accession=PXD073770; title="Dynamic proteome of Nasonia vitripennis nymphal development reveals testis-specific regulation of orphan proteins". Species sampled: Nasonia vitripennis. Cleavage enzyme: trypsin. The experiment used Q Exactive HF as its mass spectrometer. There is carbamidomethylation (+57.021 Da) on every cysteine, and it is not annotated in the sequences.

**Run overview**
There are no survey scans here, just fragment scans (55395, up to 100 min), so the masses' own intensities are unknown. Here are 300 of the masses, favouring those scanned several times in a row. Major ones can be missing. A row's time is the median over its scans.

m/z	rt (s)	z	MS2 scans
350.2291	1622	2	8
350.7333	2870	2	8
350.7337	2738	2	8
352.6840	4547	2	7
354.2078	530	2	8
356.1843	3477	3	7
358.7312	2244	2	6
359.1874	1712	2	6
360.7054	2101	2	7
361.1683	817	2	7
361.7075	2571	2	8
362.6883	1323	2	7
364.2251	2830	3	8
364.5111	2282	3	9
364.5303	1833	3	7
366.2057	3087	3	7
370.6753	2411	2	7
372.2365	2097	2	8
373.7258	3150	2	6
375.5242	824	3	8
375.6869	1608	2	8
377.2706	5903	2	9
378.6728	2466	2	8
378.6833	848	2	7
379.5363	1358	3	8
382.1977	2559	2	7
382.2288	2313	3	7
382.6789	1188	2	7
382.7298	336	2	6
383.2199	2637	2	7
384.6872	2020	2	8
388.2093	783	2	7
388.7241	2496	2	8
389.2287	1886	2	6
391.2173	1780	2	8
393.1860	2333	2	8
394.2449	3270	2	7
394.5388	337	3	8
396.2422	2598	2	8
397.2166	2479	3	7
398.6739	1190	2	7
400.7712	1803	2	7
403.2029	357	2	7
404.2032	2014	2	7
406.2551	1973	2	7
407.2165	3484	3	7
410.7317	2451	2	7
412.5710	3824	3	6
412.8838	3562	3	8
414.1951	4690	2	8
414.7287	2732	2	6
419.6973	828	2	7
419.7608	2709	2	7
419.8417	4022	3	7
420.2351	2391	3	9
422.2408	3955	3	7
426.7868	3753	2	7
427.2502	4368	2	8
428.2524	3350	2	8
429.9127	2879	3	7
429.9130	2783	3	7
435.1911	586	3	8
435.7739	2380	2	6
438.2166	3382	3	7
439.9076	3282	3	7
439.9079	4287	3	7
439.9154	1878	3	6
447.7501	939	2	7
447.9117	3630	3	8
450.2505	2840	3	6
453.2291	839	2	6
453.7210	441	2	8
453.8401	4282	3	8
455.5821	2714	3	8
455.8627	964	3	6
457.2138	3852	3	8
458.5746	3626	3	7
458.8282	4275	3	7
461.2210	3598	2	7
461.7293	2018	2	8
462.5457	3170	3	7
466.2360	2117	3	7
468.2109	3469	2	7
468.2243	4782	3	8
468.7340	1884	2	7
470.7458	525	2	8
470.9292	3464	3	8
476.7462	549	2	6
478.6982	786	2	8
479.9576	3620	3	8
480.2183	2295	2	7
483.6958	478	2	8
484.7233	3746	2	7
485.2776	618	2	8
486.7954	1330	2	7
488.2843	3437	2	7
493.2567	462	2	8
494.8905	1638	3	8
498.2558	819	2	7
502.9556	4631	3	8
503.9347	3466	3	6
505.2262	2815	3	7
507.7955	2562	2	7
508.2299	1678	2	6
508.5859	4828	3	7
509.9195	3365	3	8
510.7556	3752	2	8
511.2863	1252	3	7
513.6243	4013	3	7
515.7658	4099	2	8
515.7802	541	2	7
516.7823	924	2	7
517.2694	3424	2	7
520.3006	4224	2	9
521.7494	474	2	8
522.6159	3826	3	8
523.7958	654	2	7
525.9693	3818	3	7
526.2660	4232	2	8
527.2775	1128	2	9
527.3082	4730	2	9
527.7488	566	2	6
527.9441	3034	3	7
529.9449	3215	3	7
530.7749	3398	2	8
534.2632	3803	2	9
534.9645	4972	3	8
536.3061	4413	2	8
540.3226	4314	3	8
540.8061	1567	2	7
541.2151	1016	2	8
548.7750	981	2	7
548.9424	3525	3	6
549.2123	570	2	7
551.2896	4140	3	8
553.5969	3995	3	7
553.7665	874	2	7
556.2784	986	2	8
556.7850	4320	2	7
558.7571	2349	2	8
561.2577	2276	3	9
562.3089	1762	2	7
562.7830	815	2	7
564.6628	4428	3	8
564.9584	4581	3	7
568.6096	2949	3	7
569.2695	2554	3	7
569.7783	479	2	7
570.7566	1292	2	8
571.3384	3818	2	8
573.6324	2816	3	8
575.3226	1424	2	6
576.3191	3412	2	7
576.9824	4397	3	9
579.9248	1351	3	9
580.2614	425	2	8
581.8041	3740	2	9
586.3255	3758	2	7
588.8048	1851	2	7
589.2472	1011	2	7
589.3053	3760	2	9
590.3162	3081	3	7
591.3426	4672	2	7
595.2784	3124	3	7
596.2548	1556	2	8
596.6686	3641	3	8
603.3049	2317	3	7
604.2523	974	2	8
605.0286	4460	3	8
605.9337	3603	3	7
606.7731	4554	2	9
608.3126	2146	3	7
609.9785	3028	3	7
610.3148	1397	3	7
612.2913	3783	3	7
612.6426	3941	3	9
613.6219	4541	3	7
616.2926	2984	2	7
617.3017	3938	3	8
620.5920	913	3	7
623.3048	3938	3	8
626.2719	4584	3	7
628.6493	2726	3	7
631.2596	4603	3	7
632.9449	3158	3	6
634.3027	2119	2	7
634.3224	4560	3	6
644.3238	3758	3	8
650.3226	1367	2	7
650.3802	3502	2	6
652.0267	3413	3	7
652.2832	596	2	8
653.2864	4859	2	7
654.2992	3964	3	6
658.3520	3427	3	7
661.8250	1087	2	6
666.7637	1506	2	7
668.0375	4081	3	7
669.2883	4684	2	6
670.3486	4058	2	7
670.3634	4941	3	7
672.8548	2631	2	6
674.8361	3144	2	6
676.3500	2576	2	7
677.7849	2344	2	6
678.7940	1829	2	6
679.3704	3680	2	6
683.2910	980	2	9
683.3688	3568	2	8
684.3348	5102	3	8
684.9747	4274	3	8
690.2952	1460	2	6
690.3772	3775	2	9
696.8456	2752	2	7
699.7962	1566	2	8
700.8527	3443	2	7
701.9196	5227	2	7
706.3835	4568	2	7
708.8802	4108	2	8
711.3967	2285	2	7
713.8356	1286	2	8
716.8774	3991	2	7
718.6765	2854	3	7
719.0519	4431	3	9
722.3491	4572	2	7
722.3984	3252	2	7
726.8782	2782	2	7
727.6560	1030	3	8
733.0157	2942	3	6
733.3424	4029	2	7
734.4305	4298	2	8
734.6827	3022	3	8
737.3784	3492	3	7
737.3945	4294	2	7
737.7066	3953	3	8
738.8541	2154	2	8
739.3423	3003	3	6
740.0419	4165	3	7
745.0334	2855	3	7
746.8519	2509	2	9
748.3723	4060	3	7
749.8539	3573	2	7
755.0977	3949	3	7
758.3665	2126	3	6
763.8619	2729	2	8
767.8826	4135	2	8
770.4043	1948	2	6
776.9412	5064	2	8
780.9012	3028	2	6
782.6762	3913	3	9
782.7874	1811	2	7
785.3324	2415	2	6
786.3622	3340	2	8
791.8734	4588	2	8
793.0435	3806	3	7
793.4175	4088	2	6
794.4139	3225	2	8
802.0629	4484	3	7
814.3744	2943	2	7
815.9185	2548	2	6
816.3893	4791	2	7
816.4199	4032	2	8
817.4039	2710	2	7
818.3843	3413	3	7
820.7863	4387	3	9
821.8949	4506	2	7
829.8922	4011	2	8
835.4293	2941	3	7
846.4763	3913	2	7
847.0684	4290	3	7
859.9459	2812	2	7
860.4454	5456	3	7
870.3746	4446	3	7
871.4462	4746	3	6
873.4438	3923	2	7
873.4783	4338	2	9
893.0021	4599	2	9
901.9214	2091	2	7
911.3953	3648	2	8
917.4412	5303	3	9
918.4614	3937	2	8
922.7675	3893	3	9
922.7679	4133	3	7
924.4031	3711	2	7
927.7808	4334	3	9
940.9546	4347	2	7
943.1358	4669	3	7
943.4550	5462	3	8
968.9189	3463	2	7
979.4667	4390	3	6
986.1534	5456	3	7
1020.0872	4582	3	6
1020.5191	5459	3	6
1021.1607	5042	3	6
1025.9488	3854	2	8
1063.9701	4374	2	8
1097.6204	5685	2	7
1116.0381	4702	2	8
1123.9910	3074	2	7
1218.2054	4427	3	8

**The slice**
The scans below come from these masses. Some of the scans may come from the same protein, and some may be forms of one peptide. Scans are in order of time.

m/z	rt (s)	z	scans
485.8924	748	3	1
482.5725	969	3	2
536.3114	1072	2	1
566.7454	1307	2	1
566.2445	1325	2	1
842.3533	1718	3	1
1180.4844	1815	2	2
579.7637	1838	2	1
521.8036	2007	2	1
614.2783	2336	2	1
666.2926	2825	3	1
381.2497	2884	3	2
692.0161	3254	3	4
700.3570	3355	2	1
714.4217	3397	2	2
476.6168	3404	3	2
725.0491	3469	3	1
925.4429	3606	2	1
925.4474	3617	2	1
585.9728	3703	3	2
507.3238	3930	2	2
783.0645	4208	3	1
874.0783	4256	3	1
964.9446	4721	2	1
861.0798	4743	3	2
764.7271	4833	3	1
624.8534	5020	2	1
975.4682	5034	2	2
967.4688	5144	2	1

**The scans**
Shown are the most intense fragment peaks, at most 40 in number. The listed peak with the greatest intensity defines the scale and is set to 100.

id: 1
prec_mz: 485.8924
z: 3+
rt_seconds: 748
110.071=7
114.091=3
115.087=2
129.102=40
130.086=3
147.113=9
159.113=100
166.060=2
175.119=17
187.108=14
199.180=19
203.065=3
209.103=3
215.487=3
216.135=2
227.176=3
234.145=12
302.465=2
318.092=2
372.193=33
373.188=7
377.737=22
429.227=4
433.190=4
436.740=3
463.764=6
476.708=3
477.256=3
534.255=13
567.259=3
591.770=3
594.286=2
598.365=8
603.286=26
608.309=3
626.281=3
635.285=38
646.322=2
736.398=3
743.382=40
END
Marked peaks: 147.113: y(1), 234.145: y(2), 608.309: y(5), 736.398: y(6), 534.255: y(9)++, 591.770: y(10)++, 635.285: y(11)++, 187.108: b(2), 129.102: y(1)-H2O, 130.086: y(1)-NH3, 216.135: y(2)-H2O, 603.286: y(11)-CH4SO++, 626.281: y(11)-H2O++, 159.113: a(2), 203.065: int SD, 318.092: int SDD
Rank 1: SVSDDSEKNM[Oxidation]ISK (prob. 0.99)
From: Cullin family profile domain-containing protein (100123007, A0A7M7HA55)

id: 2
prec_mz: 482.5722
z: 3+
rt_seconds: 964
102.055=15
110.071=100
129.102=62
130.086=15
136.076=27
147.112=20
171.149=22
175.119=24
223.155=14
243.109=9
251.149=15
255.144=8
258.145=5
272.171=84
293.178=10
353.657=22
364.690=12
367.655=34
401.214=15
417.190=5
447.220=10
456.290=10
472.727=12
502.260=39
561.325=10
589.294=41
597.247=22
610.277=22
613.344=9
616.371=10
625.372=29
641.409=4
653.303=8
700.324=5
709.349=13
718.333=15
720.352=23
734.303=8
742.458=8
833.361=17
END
Marked peaks: 175.119: y(1), 272.171: y(2), 401.214: y(3), 502.260: y(4), 589.294: y(5), 718.333: y(6), 833.361: y(7), 613.344: b(5), 364.690: b(6)++, 472.727: b(8)++, 255.144: y(2)-NH3, 700.324: y(6)-H2O, 102.055: immonium E, 110.071: immonium H, 136.076: immonium Y
Rank 1: AKHYLDESTEPR (prob. 0.98)
From: Cullin family profile domain-containing protein (100123007, A0A7M7HA55)
Likely interfering peptide: HLDCAHVYGNEK (3+), giving 147.112: y(1), 251.149: b(2), 447.220: y(4), 597.247: b(5), 709.349: y(6), 734.303: b(6)

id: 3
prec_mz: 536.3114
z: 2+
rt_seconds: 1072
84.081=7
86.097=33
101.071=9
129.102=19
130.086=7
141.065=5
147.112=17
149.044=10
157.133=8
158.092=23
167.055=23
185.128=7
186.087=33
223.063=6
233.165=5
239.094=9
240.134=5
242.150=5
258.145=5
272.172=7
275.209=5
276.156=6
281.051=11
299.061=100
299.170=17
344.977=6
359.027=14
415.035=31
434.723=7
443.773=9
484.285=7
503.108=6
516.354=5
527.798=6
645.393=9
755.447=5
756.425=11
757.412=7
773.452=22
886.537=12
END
Marked peaks: 147.112: y(1), 275.209: y(2), 516.354: y(4), 645.393: y(5), 773.452: y(6), 886.537: y(7), 443.773: y(7)++, 186.087: b(2), 299.170: b(3), 129.102: y(1)-H2O, 130.086: y(1)-NH3, 755.447: y(6)-H2O, 756.425: y(6)-NH3, 158.092: a(2), 527.798: precursor-NH3++, 84.081: immonium K-NH3, 86.097: immonium L/I, 101.071: immonium Q
Rank 1: NAIQEIQKK (prob. 0.99)
From: Cullin family profile domain-containing protein (100123007, A0A7M7HA55)

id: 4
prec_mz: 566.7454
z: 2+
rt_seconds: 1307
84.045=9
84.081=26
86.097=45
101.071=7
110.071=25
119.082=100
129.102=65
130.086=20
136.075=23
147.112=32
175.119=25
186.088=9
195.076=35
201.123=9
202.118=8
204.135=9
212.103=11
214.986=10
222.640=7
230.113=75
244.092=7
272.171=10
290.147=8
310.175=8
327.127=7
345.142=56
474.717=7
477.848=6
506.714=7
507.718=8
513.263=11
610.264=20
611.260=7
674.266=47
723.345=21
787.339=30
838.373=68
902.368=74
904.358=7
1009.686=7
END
Marked peaks: 147.112: y(1), 310.175: y(2), 674.266: y(5), 787.339: y(6), 902.368: y(7), 230.113: b(2), 345.142: b(3), 129.102: y(1)-H2O, 130.086: y(1)-NH3, 610.264: y(5)-CH4SO, 723.345: y(6)-CH4SO, 838.373: y(7)-CH4SO, 506.714: y(8)-H2O++, 212.103: b(2)-H2O, 327.127: b(3)-H2O, 202.118: a(2), 244.092: int QD, 84.045: immonium Q-NH3, 84.081: immonium K-NH3, 86.097: immonium L/I, 101.071: immonium Q, 136.075: immonium Y
Rank 1: TQDLGCM[Oxidation]YK selected as M+1 (prob. 0.99)
From: Cullin family profile domain-containing protein (100123007, A0A7M7HA55)

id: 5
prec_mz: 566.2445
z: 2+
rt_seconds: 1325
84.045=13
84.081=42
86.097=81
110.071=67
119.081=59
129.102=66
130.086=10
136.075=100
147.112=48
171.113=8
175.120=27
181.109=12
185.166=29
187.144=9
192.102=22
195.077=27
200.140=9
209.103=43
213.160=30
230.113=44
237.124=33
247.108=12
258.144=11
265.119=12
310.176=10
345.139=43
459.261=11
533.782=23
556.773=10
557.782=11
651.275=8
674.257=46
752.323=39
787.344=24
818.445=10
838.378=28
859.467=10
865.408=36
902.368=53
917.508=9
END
Marked peaks: 147.112: y(1), 310.176: y(2), 674.257: y(5), 787.344: y(6), 902.368: y(7), 230.113: b(2), 345.139: b(3), 129.102: y(1)-H2O, 130.086: y(1)-NH3, 838.378: y(7)-CH4SO, 84.045: immonium Q-NH3, 84.081: immonium K-NH3, 86.097: immonium L/I, 136.075: immonium Y
Rank 1: TQDLGCM[Oxidation]YK (prob. 0.99)
From: Cullin family profile domain-containing protein (100123007, A0A7M7HA55)

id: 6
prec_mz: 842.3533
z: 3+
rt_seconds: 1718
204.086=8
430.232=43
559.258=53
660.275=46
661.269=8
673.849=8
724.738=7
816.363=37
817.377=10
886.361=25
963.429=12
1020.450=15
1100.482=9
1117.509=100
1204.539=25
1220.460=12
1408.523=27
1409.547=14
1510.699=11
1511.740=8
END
Marked peaks: 816.363: y(8), 963.429: y(9), 1020.450: y(10), 1117.509: y(11), 559.258: y(11)++, 1204.539: y(12), 660.275: b(5), 886.361: b(7), 1220.460: b(10), 661.269: b(11)++, 1408.523: b(12), 1100.482: y(11)-NH3
Rank 1: REENMPECSSTSPGFGNNGNGQR (prob. 0.90)
From: Cullin family profile domain-containing protein (100123007, A0A7M7HA55)

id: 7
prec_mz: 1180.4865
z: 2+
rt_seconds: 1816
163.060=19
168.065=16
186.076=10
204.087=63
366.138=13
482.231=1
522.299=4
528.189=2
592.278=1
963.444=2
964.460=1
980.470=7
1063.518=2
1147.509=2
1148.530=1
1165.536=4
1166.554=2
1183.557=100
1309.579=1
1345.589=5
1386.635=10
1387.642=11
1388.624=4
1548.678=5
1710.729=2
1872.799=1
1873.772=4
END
Marked peaks: none
Rank 1: no confident match

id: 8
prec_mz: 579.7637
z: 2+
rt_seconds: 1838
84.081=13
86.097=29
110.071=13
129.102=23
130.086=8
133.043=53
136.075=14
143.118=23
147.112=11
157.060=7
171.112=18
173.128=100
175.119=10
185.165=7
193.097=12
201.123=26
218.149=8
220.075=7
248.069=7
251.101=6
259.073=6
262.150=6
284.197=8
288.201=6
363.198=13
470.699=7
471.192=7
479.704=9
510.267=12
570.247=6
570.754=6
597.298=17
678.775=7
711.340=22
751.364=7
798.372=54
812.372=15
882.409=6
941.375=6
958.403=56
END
Marked peaks: 175.119: y(1), 262.150: y(2), 363.198: y(3), 510.267: y(4), 597.298: y(5), 711.340: y(6), 798.372: y(7), 958.403: y(8), 479.704: y(8)++, 201.123: b(2), 941.375: y(8)-NH3, 470.699: y(8)-H2O++, 471.192: y(8)-NH3++, 173.128: a(2), 570.754: precursor-H2O++, 220.075: int CS-CO, 248.069: int CS, 86.097: immonium L/I, 133.043: immonium C(cam)
Rank 1: SLCSNSFTSR (prob. 0.99)
From: Cullin family profile domain-containing protein (100123007, A0A7M7HA55)

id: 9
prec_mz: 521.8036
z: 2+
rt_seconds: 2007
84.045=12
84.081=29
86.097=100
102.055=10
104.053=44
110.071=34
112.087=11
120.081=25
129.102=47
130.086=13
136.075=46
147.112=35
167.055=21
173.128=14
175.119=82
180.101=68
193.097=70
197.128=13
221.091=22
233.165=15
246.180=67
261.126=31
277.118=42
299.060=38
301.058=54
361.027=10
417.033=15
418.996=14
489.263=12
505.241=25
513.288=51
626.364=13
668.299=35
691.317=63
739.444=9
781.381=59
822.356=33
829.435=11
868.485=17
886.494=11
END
Marked peaks: 175.119: y(1), 886.494: y(7), 626.364: b(5), 739.444: b(6), 868.485: b(7), 84.045: immonium E-H2O, 86.097: immonium L/I, 102.055: immonium E, 112.087: immonium R-NH3
Rank 1: RLENLIER (prob. 0.99)
From: Cullin family profile domain-containing protein (100123007, A0A7M7HA55)

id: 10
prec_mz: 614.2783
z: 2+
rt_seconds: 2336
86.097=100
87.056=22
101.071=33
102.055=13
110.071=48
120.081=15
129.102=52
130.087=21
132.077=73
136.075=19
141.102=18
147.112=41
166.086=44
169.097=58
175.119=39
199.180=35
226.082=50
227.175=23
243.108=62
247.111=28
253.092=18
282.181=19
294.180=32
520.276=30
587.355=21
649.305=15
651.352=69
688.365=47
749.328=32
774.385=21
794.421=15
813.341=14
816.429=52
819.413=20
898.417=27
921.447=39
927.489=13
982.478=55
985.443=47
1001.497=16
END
Marked peaks: 147.112: y(1), 651.352: y(5), 898.417: y(7), 985.443: y(8), 243.108: b(2), 129.102: y(1)-H2O, 130.087: y(1)-NH3, 587.355: y(5)-CH4SO, 921.447: y(8)-CH4SO, 226.082: b(2)-NH3, 87.056: a(1), 86.097: immonium L/I, 101.071: immonium Q, 120.081: immonium F
Rank 1: NQSSCPFM[Oxidation]IK (prob. 0.90)
From: Cullin family profile domain-containing protein (100123007, A0A7M7HA55)

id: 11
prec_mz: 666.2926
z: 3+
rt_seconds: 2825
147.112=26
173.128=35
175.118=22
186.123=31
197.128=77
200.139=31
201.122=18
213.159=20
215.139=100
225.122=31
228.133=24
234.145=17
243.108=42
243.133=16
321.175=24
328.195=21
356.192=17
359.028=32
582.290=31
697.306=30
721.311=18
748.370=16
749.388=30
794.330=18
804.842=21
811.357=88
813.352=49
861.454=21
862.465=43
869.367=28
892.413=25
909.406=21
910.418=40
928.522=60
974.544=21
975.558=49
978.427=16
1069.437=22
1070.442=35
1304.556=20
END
Marked peaks: 147.112: y(1), 234.145: y(2), 321.175: y(3), 582.290: y(5), 697.306: y(6), 811.357: y(7), 910.418: y(8), 1070.442: y(9), 1304.556: y(11), 721.311: y(12)++, 813.352: y(14)++, 243.133: b(2), 794.330: y(7)-NH3, 892.413: y(8)-H2O, 804.842: y(14)-NH3++, 869.367: y(15)-NH3++, 225.122: b(2)-H2O, 909.406: b(8)-H2O, 1069.437: b(9)-H2O, 215.139: a(2)
Rank 1: EIEPSHSFCVNDNFSSK (prob. 0.99)
From: Cullin family profile domain-containing protein (100123007, A0A7M7HA55)

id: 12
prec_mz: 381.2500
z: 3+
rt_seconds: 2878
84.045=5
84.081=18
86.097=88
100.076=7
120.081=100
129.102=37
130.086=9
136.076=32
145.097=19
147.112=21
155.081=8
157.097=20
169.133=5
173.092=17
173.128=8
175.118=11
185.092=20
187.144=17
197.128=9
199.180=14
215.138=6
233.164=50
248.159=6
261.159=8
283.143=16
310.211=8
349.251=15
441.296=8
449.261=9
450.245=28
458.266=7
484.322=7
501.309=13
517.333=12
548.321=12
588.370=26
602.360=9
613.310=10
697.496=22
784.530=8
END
Marked peaks: 147.112: y(1), 697.496: y(6), 349.251: y(6)++, 784.530: y(7), 441.296: y(8)++, 261.159: b(2), 129.102: y(1)-H2O, 130.086: y(1)-NH3, 233.164: a(2), 157.097: int PS-CO, 169.133: int PV-CO, 185.092: int PS, 197.128: int PV, 310.211: int PVI, 84.081: immonium K-NH3, 86.097: immonium L/I, 120.081: immonium F
Rank 1: FLPSPVIIKK (prob. 0.90)
From: Cullin family profile domain-containing protein (100123007, A0A7M7HA55)

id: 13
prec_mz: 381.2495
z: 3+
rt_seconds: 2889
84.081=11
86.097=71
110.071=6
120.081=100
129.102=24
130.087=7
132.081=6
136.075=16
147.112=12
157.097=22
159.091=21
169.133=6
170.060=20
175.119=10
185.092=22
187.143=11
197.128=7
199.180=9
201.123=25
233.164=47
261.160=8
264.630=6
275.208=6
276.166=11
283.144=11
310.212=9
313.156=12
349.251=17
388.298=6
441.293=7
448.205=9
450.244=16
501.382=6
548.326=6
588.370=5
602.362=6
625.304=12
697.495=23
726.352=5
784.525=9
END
The same precursor as scan 12 and at about the same time. Shared peaks include scan 12's b(2), y(1), y(6), y(6)++, y(7) and y(8)++.
Marked peaks: 147.112: y(1), 275.208: y(2), 697.495: y(6), 349.251: y(6)++, 784.525: y(7), 441.293: y(8)++, 261.160: b(2), 129.102: y(1)-H2O, 130.087: y(1)-NH3, 233.164: a(2), 157.097: int PS-CO, 169.133: int PV-CO, 185.092: int PS, 197.128: int PV, 310.212: int PVI, 84.081: immonium K-NH3, 86.097: immonium L/I, 120.081: immonium F
Rank 1: FLPSPVIIKK (prob. 0.99)
From: Cullin family profile domain-containing protein (100123007, A0A7M7HA55)

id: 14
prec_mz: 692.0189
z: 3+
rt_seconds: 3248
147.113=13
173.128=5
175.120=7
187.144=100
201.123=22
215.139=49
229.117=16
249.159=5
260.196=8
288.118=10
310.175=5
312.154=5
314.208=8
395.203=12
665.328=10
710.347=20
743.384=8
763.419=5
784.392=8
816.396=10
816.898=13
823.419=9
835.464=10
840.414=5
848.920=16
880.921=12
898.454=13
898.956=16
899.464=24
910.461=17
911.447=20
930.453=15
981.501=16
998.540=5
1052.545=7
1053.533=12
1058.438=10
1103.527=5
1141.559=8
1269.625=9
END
Marked peaks: 147.113: y(1), 260.196: y(2), 998.540: y(8), 816.396: y(14)++, 880.921: y(15)++, 930.453: y(16)++, 215.139: b(2), 314.208: b(3), 848.920: y(15)-CH4SO++, 898.454: y(16)-CH4SO++, 187.144: a(2), 201.123: int VE-CO, 229.117: int VE, 816.898: y(14)++ isotope, 898.956: y(16)-CH4SO++ isotope, 899.464: y(16)-CH4SO++ 2nd isotope
Rank 1: TIVEM[Oxidation]ENSGVVHM[Oxidation]LQNLK (prob. 0.90)
From: Cullin family profile domain-containing protein (100123007, A0A7M7HA55)

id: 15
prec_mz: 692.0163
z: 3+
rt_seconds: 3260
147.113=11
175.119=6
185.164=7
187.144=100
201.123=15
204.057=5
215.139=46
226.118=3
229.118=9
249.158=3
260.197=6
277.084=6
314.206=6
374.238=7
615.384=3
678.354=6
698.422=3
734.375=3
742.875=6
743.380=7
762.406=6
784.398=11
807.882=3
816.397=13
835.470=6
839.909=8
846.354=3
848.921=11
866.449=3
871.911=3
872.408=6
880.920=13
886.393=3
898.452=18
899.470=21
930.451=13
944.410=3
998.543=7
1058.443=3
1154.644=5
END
Same precursor as scan 14 and at about the same time. Shared peaks include that scan's b(2), b(3), y(1), y(2), y(8), y(14)++, y(15)++ and y(16)++.
Marked peaks: 147.113: y(1), 260.197: y(2), 374.238: y(3), 615.384: y(5), 762.406: y(6), 899.470: y(7), 998.543: y(8), 1154.644: y(10), 678.354: y(12)++, 742.875: y(13)++, 816.397: y(14)++, 880.920: y(15)++, 930.451: y(16)++, 215.139: b(2), 314.206: b(3), 698.422: y(6)-CH4SO, 734.375: y(13)-NH3++, 784.398: y(14)-CH4SO++, 807.882: y(14)-NH3++, 848.921: y(15)-CH4SO++, 871.911: y(15)-H2O++, 872.408: y(15)-NH3++, 898.452: y(16)-CH4SO++, 187.144: a(2), 201.123: int VE-CO, 229.118: int VE, 277.084: int EM[Oxidation], 743.380: y(13)++ isotope
Rank 1: TIVEM[Oxidation]ENSGVVHM[Oxidation]LQNLK (prob. 0.99)
From: Cullin family profile domain-containing protein (100123007, A0A7M7HA55)

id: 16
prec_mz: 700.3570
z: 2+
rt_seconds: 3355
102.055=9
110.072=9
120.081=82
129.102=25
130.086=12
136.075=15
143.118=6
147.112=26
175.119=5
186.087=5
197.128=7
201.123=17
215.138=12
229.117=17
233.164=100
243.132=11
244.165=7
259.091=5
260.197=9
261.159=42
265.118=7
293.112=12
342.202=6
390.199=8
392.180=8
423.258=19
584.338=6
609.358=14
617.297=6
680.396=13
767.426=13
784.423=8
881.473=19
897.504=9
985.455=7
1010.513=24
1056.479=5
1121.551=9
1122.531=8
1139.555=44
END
Marked peaks: 147.112: y(1), 260.197: y(2), 423.258: y(3), 609.358: y(5), 680.396: y(6), 767.426: y(7), 881.473: y(8), 1010.513: y(9), 1139.555: y(10), 261.159: b(2), 390.199: b(3), 129.102: y(1)-H2O, 130.086: y(1)-NH3, 1121.551: y(10)-H2O, 233.164: a(2), 215.138: int LE-CO, 243.132: int LE, 259.091: int EE, 102.055: immonium E, 120.081: immonium F, 136.075: immonium Y
Rank 1: FLEENSASVYIK (prob. 0.99)
From: Cullin family profile domain-containing protein (100123007, A0A7M7HA55)

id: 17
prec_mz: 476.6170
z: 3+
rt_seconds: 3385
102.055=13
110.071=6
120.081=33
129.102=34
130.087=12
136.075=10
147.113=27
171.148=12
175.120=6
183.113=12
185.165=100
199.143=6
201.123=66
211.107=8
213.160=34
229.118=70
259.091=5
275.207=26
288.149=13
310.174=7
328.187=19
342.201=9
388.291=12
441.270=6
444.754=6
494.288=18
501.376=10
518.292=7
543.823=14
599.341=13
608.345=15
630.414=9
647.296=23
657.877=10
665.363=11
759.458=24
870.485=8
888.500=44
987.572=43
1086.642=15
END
Marked peaks: 147.113: y(1), 275.207: y(2), 388.291: y(3), 501.376: y(4), 630.414: y(5), 759.458: y(6), 888.500: y(7), 444.754: y(7)++, 987.572: y(8), 494.288: y(8)++, 1086.642: y(9), 543.823: y(9)++, 608.345: y(10)++, 657.877: y(11)++, 213.160: b(2), 342.201: b(3), 441.270: b(4), 129.102: y(1)-H2O, 130.087: y(1)-NH3, 870.485: y(7)-H2O, 599.341: y(10)-H2O++, 185.165: a(2), 171.148: int VV-CO, 199.143: int VV, 201.123: int VE-CO, 211.107: int VE-H2O, 229.118: int VE, 259.091: int EE, 310.174: int VEV-H2O, 328.187: int VEV, 102.055: immonium E
Rank 1: IVEVVEEELIKK (prob. 0.99)
From: Cullin family profile domain-containing protein (100123007, A0A7M7HA55)

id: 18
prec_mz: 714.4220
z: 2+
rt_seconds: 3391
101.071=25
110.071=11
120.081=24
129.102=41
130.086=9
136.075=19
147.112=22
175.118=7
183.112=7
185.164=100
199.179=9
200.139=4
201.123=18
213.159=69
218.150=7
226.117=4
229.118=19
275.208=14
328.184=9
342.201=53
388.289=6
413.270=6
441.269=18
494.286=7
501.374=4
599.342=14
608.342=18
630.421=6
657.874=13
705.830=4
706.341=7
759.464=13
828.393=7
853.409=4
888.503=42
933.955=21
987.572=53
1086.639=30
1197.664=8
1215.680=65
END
The same neutral mass as scan 17, in a different charge state and at about the same time. The peaks in common include that scan's y(5), y(6), y(7), y(8), y(8)++, y(9), y(10)++ and y(11)++.
Marked peaks: 147.112: y(1), 275.208: y(2), 388.289: y(3), 501.374: y(4), 630.421: y(5), 759.464: y(6), 888.503: y(7), 987.572: y(8), 494.286: y(8)++, 1086.639: y(9), 1215.680: y(10), 608.342: y(10)++, 657.874: y(11)++, 213.159: b(2), 342.201: b(3), 441.269: b(4), 129.102: y(1)-H2O, 130.086: y(1)-NH3, 1197.664: y(10)-H2O, 599.342: y(10)-H2O++, 185.164: a(2), 201.123: int VE-CO, 229.118: int VE, 328.184: int VEV
Rank 1: IVEVVEEELIKK (prob. 0.99)
From: Cullin family profile domain-containing protein (100123007, A0A7M7HA55)

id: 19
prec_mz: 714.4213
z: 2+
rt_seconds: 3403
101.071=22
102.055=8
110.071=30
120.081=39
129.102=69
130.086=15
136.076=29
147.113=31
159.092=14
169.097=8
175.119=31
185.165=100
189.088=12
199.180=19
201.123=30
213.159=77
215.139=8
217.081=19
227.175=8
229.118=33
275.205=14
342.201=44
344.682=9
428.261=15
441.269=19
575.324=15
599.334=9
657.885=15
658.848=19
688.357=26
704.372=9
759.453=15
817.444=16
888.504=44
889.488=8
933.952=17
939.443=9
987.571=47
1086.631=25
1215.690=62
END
The same neutral mass as scan 17, at another charge and at about the same time. Recurring here: scan 17's b(4), y(1), y(2), y(6), y(7), y(8), y(9) and y(11)++.
Marked peaks: 147.113: y(1), 275.205: y(2), 759.453: y(6), 888.504: y(7), 987.571: y(8), 1086.631: y(9), 1215.690: y(10), 657.885: y(11)++, 213.159: b(2), 342.201: b(3), 441.269: b(4), 129.102: y(1)-H2O, 130.086: y(1)-NH3, 599.334: y(10)-H2O++, 185.165: a(2), 199.180: int LI-CO, 201.123: int VE-CO, 227.175: int LI, 229.118: int VE, 102.055: immonium E
Rank 1: IVEVVEEELIKK (prob. 0.99)
From: Cullin family profile domain-containing protein (100123007, A0A7M7HA55)

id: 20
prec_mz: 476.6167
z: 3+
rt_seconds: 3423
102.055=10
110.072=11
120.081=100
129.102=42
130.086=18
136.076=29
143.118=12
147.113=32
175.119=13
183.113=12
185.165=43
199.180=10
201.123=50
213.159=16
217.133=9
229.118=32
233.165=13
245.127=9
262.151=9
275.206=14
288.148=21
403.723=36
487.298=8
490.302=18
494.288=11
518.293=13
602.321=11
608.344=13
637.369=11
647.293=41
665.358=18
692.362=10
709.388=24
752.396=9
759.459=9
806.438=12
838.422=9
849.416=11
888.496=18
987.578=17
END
Same neutral mass as scan 19, in a different charge state and at about the same time. Recurring here: scan 19's b(2), y(1), y(2), y(6), y(7) and y(8).
Marked peaks: 147.113: y(1), 275.206: y(2), 759.459: y(6), 888.496: y(7), 987.578: y(8), 494.288: y(8)++, 608.344: y(10)++, 213.159: b(2), 129.102: y(1)-H2O, 130.086: y(1)-NH3, 185.165: a(2), 102.055: immonium E
Rank 1: IVEVVEEELIKK (prob. 0.99)
From: Cullin family profile domain-containing protein (100123007, A0A7M7HA55)

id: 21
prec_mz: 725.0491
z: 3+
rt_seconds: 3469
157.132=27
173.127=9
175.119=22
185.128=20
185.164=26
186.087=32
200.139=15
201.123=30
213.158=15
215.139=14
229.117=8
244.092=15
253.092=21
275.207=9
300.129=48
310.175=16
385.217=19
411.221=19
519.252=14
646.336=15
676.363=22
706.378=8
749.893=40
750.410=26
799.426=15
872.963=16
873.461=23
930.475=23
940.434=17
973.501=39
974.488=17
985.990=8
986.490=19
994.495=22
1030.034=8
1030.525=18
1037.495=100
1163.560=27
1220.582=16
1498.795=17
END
Marked peaks: none
Rank 1: none found

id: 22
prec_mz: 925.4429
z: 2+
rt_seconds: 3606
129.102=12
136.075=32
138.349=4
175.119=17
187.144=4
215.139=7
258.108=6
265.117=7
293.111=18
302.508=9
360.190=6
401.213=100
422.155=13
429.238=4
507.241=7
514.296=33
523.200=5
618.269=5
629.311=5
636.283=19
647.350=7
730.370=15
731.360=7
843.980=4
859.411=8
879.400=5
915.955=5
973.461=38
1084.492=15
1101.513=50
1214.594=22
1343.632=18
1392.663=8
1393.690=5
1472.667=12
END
Marked peaks: 175.119: y(1), 401.213: y(3), 514.296: y(4), 730.370: y(6), 859.411: y(7), 973.461: y(8), 1101.513: y(9), 1214.594: y(10), 1343.632: y(11), 1472.667: y(12), 215.139: b(2), 507.241: b(4), 636.283: b(5), 1084.492: y(9)-NH3, 360.190: b(3)-H2O, 618.269: b(5)-H2O, 731.360: b(6)-H2O, 187.144: a(2), 265.117: int TY, 293.111: int YE, 422.155: int YEE, 523.200: int TYEE, 136.075: immonium Y
Rank 1: LTYEEIQNETDIPER (prob. 0.99)
From: Cullin family profile domain-containing protein (100123007, A0A7M7HA55)

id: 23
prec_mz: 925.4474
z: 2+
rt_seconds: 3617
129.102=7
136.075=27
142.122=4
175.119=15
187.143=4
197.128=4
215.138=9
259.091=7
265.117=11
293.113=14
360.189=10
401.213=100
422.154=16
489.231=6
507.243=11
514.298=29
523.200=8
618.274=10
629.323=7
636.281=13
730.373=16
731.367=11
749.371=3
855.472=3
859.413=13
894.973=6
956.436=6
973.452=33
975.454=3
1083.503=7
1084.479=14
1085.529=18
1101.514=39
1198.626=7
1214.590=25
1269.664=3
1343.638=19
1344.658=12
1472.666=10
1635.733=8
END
The same precursor as scan 22 and at about the same time. Shared peaks include that scan's y(4), y(6), y(7), y(8), y(9), y(10), y(11) and y(12).
Marked peaks: 175.119: y(1), 401.213: y(3), 514.298: y(4), 629.323: y(5), 730.373: y(6), 859.413: y(7), 973.452: y(8), 1101.514: y(9), 1214.590: y(10), 1343.638: y(11), 1472.666: y(12), 1635.733: y(13), 215.138: b(2), 507.243: b(4), 636.281: b(5), 749.371: b(6), 956.436: y(8)-NH3, 1083.503: y(9)-H2O, 1084.479: y(9)-NH3, 197.128: b(2)-H2O, 360.189: b(3)-H2O, 489.231: b(4)-H2O, 618.274: b(5)-H2O, 731.367: b(6)-H2O, 187.143: a(2), 259.091: int EE, 265.117: int TY, 293.113: int YE, 422.154: int YEE, 523.200: int TYEE, 136.075: immonium Y
Rank 1: LTYEEIQNETDIPER (prob. 0.99)
From: Cullin family profile domain-containing protein (100123007, A0A7M7HA55)

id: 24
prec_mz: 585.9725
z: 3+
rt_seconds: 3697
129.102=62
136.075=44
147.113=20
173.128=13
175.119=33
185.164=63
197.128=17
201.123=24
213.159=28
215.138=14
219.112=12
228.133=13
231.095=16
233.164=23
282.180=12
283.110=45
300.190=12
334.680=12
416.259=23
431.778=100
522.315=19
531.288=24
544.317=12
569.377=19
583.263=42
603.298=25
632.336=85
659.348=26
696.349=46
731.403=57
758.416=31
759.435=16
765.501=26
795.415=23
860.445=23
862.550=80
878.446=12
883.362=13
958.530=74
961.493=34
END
Marked peaks: 175.119: y(1), 416.259: y(3), 531.288: y(4), 632.336: y(5), 731.403: y(6), 860.445: y(7), 961.493: y(8), 583.263: b(5), 696.349: b(6), 795.415: b(7), 878.446: b(8)-H2O
Rank 1: M[Oxidation]AHNILVTEVTDQLR (prob. 0.99)
From: Cullin family profile domain-containing protein (100123007, A0A7M7HA55)

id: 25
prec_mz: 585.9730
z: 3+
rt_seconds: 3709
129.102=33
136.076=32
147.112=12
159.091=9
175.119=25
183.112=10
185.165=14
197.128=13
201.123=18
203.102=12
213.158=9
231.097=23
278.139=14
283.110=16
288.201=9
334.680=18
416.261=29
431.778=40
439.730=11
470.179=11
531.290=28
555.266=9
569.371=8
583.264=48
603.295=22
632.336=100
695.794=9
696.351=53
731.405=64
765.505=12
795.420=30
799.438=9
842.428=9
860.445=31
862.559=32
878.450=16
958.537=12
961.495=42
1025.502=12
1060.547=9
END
The same precursor as scan 24 and at about the same time. Recurring here: scan 24's b(7), y(1), y(3), y(4), y(5), y(6), y(7) and y(8).
Marked peaks: 175.119: y(1), 288.201: y(2), 416.261: y(3), 531.290: y(4), 632.336: y(5), 731.405: y(6), 860.445: y(7), 961.495: y(8), 1060.547: y(9), 470.179: b(4), 583.264: b(5), 696.351: b(6), 795.420: b(7), 1025.502: b(9), 842.428: y(7)-H2O, 878.450: b(8)-H2O, 439.730: b(8)-H2O++, 555.266: a(5), 183.112: int VT-H2O, 185.165: int LV-CO, 201.123: int VT, 203.102: int TE-CO, 213.158: int LV, 231.097: int TE
Rank 1: M[Oxidation]AHNILVTEVTDQLR (prob. 0.99)
From: Cullin family profile domain-containing protein (100123007, A0A7M7HA55)

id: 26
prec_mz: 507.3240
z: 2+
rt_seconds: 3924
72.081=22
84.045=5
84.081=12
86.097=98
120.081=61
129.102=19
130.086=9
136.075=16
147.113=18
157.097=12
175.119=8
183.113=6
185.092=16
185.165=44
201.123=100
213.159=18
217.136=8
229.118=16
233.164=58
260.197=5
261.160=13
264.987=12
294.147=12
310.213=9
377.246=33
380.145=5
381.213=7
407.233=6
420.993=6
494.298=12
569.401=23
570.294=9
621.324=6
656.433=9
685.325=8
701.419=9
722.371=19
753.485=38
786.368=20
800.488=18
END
Relative to scan 13, this peptide measures about 128.09 Da lighter. Shared peaks include that scan's b(2) and y(1). Moved by the same mass, divided by the ion's charge: that scan's y(6) to 569.401 (y(5) here), y(7) to 656.433 (y(6) here), y(8)++ to 377.246 (y(7)++ here).
Marked peaks: 147.113: y(1), 260.197: y(2), 569.401: y(5), 656.433: y(6), 753.485: y(7), 377.246: y(7)++, 261.160: b(2), 129.102: y(1)-H2O, 130.086: y(1)-NH3, 233.164: a(2), 157.097: int PS-CO, 185.092: int PS, 185.165: int VI-CO, 213.159: int VI, 310.213: int PVI, 381.213: int PSPV, 494.298: int PSPVI, 72.081: immonium V, 84.081: immonium K-NH3, 86.097: immonium L/I, 120.081: immonium F
Rank 1: FLPSPVIIK (prob. 0.99)
From: Cullin family profile domain-containing protein (100123007, A0A7M7HA55)

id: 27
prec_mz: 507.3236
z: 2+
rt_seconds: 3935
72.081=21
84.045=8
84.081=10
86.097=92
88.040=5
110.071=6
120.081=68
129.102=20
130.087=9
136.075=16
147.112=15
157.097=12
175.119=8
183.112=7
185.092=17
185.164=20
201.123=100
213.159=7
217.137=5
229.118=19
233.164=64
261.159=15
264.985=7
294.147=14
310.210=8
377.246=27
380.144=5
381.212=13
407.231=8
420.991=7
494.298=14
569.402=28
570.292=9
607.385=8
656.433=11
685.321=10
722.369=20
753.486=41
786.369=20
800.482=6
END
The same precursor as scan 26 and at about the same time. Recurring here: scan 26's b(2), y(1), y(5), y(6), y(7) and y(7)++.
Marked peaks: 147.112: y(1), 569.402: y(5), 656.433: y(6), 753.486: y(7), 377.246: y(7)++, 261.159: b(2), 129.102: y(1)-H2O, 130.087: y(1)-NH3, 233.164: a(2), 157.097: int PS-CO, 185.092: int PS, 185.164: int VI-CO, 213.159: int VI, 310.210: int PVI, 381.212: int PSPV, 494.298: int PSPVI, 607.385: int PSPVII, 72.081: immonium V, 84.081: immonium K-NH3, 86.097: immonium L/I, 120.081: immonium F
Rank 1: FLPSPVIIK (prob. 0.99)
From: Cullin family profile domain-containing protein (100123007, A0A7M7HA55)

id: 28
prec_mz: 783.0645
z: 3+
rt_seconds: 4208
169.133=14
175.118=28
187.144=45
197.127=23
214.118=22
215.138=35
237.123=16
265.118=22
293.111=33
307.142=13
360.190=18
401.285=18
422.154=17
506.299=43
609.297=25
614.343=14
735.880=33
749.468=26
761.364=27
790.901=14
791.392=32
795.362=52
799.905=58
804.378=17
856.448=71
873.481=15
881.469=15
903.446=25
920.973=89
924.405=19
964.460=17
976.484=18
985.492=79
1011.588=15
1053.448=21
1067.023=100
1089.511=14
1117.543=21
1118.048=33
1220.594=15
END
Compared with scan 23, this peptide measures about 497.29 Da heavier. Recurring here: that scan's b(2) and y(1). Shifted by that mass: that scan's y(4) to 1011.588 (y(8) here).
Marked peaks: 175.118: y(1), 401.285: y(3), 1011.588: y(8), 506.299: y(8)++, 614.343: y(10)++, 735.880: y(12)++, 799.905: y(13)++, 856.448: y(14)++, 920.973: y(15)++, 985.492: y(16)++, 1067.023: y(17)++, 1117.543: y(18)++, 215.138: b(2), 881.469: y(7)-NH3, 790.901: y(13)-H2O++, 791.392: y(13)-NH3++, 976.484: y(16)-H2O++, 197.127: b(2)-H2O, 360.190: b(3)-H2O, 187.144: a(2), 237.123: int TY-CO, 265.118: int TY, 293.111: int YE, 422.154: int YEE, 1118.048: y(18)++ isotope
Rank 1: LTYEEIQNETDIPERDLIR (prob. 0.99)
From: Cullin family profile domain-containing protein (100123007, A0A7M7HA55)

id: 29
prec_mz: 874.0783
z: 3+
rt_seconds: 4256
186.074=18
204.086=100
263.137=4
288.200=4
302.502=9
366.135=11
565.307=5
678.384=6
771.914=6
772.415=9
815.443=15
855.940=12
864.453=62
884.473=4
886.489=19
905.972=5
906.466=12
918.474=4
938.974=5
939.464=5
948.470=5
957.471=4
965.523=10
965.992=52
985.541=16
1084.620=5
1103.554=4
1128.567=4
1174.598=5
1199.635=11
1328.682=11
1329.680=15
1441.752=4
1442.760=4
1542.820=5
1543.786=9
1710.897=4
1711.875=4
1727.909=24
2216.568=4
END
Marked peaks: none
Rank 1: no confident match

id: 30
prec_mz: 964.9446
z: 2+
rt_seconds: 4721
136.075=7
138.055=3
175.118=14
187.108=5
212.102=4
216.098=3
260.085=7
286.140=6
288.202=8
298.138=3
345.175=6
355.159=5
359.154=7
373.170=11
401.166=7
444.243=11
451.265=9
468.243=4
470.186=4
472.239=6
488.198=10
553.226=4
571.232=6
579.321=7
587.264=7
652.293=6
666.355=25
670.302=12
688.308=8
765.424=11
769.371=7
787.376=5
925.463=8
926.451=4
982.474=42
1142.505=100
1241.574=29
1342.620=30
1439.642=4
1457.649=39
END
Marked peaks: 175.118: y(1), 288.202: y(2), 451.265: y(3), 579.321: y(4), 666.355: y(5), 765.424: y(6), 982.474: y(8), 1142.505: y(9), 1241.574: y(10), 1342.620: y(11), 1457.649: y(12), 187.108: b(2), 359.154: b(4), 472.239: b(5), 587.264: b(6), 688.308: b(7), 787.376: b(8), 1439.642: y(12)-H2O, 670.302: b(7)-H2O, 769.371: b(8)-H2O, 444.243: a(5), 216.098: int SQ, 260.085: int SDG, 286.140: int DGL, 373.170: int SDGL, 401.166: int DGLD, 136.075: immonium Y
Rank 1: VSDGLDTVCGCVSQYLR (prob. 0.99)
From: Cullin family profile domain-containing protein (100123007, A0A7M7HA55)

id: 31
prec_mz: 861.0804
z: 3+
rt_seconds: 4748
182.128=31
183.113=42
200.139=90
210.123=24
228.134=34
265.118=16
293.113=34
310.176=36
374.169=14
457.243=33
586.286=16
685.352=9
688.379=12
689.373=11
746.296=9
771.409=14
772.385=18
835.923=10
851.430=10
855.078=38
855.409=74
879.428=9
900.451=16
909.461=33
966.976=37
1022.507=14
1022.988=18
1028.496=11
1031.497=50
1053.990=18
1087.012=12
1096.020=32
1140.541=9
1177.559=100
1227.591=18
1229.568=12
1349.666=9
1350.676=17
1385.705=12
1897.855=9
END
Marked peaks: 310.176: y(2), 457.243: y(3), 586.286: y(4), 685.352: y(5), 772.385: y(6), 900.451: y(7), 1028.496: y(8), 1385.705: y(11), 771.409: y(12)++, 835.923: y(13)++, 909.461: y(14)++, 966.976: y(15)++, 1031.497: y(16)++, 1096.020: y(17)++, 1177.559: y(18)++, 228.134: b(2), 1022.988: y(16)-NH3++, 1087.012: y(17)-H2O++, 210.123: b(2)-H2O, 374.169: b(3)-NH3, 746.296: b(6)-H2O, 1053.990: b(17)-H2O++, 200.139: a(2), 855.078: precursor-H2O+++, 855.409: precursor-NH3+++, 265.118: int YE-CO, 293.113: int YE
Rank 1: QVYEEDFERPFLQQSVEFYK (prob. 0.99)
From: Cullin family profile domain-containing protein (100123007, A0A7M7HA55)

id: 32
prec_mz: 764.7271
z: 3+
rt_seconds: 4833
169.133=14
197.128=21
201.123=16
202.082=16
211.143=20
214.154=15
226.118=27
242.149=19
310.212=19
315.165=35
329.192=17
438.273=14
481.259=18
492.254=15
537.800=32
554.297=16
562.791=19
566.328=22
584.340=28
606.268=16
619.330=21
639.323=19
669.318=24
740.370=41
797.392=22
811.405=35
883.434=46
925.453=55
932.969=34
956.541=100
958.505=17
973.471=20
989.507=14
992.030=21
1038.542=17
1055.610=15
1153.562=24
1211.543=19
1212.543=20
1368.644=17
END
Marked peaks: 329.192: y(3), 492.254: y(4), 639.323: y(5), 740.370: y(6), 811.405: y(7), 925.453: y(8), 1038.542: y(9), 1153.562: y(10), 1368.644: y(13), 242.149: b(2), 584.340: b(5), 438.273: b(4)-H2O, 566.328: b(5)-H2O, 214.154: a(2)
Rank 1: QLTLQPQ[Deamidated]LGSADLNATFYGPR selected as M+1 (prob. 0.70); else QLTLQPQLGSADLNATFYGPR selected as M+2 (prob. 0.20)
From: Cullin family profile domain-containing protein (100123007, A0A7M7HA55)

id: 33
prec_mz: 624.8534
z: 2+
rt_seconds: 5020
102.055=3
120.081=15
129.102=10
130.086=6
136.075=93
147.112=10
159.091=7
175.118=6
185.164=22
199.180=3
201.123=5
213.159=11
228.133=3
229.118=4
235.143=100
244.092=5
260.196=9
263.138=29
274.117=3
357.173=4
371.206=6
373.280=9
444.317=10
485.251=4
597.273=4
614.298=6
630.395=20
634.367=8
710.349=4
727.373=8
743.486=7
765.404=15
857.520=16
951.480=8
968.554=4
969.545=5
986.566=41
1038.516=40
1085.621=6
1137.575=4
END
Marked peaks: 147.112: y(1), 260.196: y(2), 373.280: y(3), 444.317: y(4), 630.395: y(5), 743.486: y(6), 857.520: y(7), 986.566: y(8), 263.138: b(2), 129.102: y(1)-H2O, 130.086: y(1)-NH3, 968.554: y(8)-H2O, 969.545: y(8)-NH3, 235.143: a(2), 201.123: int VE-CO, 228.133: int NI, 229.118: int VE, 244.092: int EN, 357.173: int ENI, 371.206: int IWA, 485.251: int NIWA, 102.055: immonium E, 136.075: immonium Y, 159.091: immonium W
Rank 1: YVENIWALLK (prob. 0.99)
From: Cullin family profile domain-containing protein (100123007, A0A7M7HA55)
Likely interfering peptide: IVSWMQAFIR (2+), giving 175.118: y(1), 213.159: b(2), 634.367: y(5), 765.404: y(6), 951.480: y(7), 1038.516: y(8)

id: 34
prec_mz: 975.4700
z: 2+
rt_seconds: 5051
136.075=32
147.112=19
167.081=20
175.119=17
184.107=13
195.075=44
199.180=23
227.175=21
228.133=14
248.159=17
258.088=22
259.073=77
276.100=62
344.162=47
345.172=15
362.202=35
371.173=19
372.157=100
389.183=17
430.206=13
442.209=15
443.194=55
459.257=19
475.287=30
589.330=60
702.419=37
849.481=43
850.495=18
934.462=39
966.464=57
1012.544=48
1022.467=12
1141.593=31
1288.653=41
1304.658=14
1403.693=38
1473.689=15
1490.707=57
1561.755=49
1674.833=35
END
Marked peaks: 147.112: y(1), 248.159: y(2), 362.202: y(3), 475.287: y(4), 589.330: y(5), 702.419: y(6), 849.481: y(7), 1012.544: y(8), 1141.593: y(9), 1288.653: y(10), 1403.693: y(11), 1490.707: y(12), 1561.755: y(13), 1674.833: y(14), 276.100: b(2), 389.183: b(3), 345.172: y(3)-NH3, 1473.689: y(12)-NH3, 258.088: b(2)-H2O, 259.073: b(2)-NH3, 371.173: b(3)-H2O, 372.157: b(3)-NH3, 442.209: b(4)-H2O, 443.194: b(4)-NH3, 966.464: precursor-H2O++, 228.133: int LN, 136.075: immonium Y
Rank 1: QM[Oxidation]IASDFEYFLNLNTK (prob. 0.99)
From: Cullin family profile domain-containing protein (100123007, A0A7M7HA55)

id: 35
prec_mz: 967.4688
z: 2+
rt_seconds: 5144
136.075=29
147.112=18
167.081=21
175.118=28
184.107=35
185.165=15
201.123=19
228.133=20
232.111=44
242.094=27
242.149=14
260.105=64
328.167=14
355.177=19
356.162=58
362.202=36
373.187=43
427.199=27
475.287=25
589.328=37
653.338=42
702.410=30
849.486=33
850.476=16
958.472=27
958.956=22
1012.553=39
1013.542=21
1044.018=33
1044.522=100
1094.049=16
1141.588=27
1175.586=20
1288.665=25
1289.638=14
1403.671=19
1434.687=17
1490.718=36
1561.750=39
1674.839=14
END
Against scan 34, this peptide measures about 16.00 Da lighter. Recurring here: scan 34's y(7), y(8), y(9), y(10), y(11), y(12), y(13) and y(14). Shifted by that mass: scan 34's b(2) to 260.105, b(3) to 373.187.
Marked peaks: 147.112: y(1), 362.202: y(3), 475.287: y(4), 589.328: y(5), 702.410: y(6), 849.486: y(7), 1012.553: y(8), 1141.588: y(9), 1288.665: y(10), 1403.671: y(11), 1490.718: y(12), 1561.750: y(13), 1674.839: y(14), 260.105: b(2), 373.187: b(3), 242.094: b(2)-H2O, 355.177: b(3)-H2O, 356.162: b(3)-NH3, 427.199: b(4)-NH3, 232.111: a(2), 958.472: precursor-H2O++, 958.956: precursor-NH3++, 228.133: int LN, 136.075: immonium Y
Rank 1: QMIASDFEYFLNLNTK (prob. 0.99)
From: Cullin family profile domain-containing protein (100123007, A0A7M7HA55)

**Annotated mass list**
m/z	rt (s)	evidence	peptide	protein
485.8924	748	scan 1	SVSDDSEKNM[Oxidation]ISK	Cullin family profile domain-containing protein (A0A7M7HA55)
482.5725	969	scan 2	AKHYLDESTEPR	Cullin family profile domain-containing protein (A0A7M7HA55)
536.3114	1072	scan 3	NAIQEIQKK	Cullin family profile domain-containing protein (A0A7M7HA55)
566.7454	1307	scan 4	TQDLGCM[Oxidation]YK selected as M+1	Cullin family profile domain-containing protein (A0A7M7HA55)
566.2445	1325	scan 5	TQDLGCM[Oxidation]YK	Cullin family profile domain-containing protein (A0A7M7HA55)
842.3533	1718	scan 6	REENMPECSSTSPGFGNNGNGQR	Cullin family profile domain-containing protein (A0A7M7HA55)
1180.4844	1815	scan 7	unassigned	-
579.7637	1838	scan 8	SLCSNSFTSR	Cullin family profile domain-containing protein (A0A7M7HA55)
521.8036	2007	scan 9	RLENLIER	Cullin family profile domain-containing protein (A0A7M7HA55)
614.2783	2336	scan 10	NQSSCPFM[Oxidation]IK	Cullin family profile domain-containing protein (A0A7M7HA55)
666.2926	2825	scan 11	EIEPSHSFCVNDNFSSK	Cullin family profile domain-containing protein (A0A7M7HA55)
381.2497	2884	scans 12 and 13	FLPSPVIIKK	Cullin family profile domain-containing protein (A0A7M7HA55)
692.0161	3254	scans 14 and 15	TIVEM[Oxidation]ENSGVVHM[Oxidation]LQNLK	Cullin family profile domain-containing protein (A0A7M7HA55)
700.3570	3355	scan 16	FLEENSASVYIK	Cullin family profile domain-containing protein (A0A7M7HA55)
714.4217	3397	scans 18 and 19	IVEVVEEELIKK	Cullin family profile domain-containing protein (A0A7M7HA55)
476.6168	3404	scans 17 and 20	IVEVVEEELIKK	Cullin family profile domain-containing protein (A0A7M7HA55)
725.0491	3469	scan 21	unassigned	-
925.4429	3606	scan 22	LTYEEIQNETDIPER	Cullin family profile domain-containing protein (A0A7M7HA55)
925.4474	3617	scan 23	LTYEEIQNETDIPER	Cullin family profile domain-containing protein (A0A7M7HA55)
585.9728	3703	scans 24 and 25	M[Oxidation]AHNILVTEVTDQLR	Cullin family profile domain-containing protein (A0A7M7HA55)
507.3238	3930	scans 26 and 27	FLPSPVIIK	Cullin family profile domain-containing protein (A0A7M7HA55)
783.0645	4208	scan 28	LTYEEIQNETDIPERDLIR	Cullin family profile domain-containing protein (A0A7M7HA55)
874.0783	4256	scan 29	unassigned	-
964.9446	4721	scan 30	VSDGLDTVCGCVSQYLR	Cullin family profile domain-containing protein (A0A7M7HA55)
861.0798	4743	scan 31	QVYEEDFERPFLQQSVEFYK	Cullin family profile domain-containing protein (A0A7M7HA55)
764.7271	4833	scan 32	QLTLQPQ[Deamidated]LGSADLNATFYGPR selected as M+1 (uncertain)	Cullin family profile domain-containing protein (A0A7M7HA55)
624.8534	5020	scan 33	YVENIWALLK	Cullin family profile domain-containing protein (A0A7M7HA55)
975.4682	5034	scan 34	QM[Oxidation]IASDFEYFLNLNTK	Cullin family profile domain-containing protein (A0A7M7HA55)
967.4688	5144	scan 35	QMIASDFEYFLNLNTK	Cullin family profile domain-containing protein (A0A7M7HA55)

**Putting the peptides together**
- Scans 1, 2, 3, 4, 5, 6, 8, 9, 10, 11, 12, 13, 14, 15, 16, 17, 18, 19, 20, 22, 23, 24, 25, 26, 27, 28, 30, 31, 32, 33, 34 and 35: 22 peptides of Cullin family profile domain-containing protein (100123007, A0A7M7HA55). These scans cover residues 16-25, 29-38, 48-66, 218-237, 243-254, 267-290, 294-320, 325-341, 388-403, 465-477, 567-610, 641-659, 682-698, 746-760 and 763-780 of its 797 residues.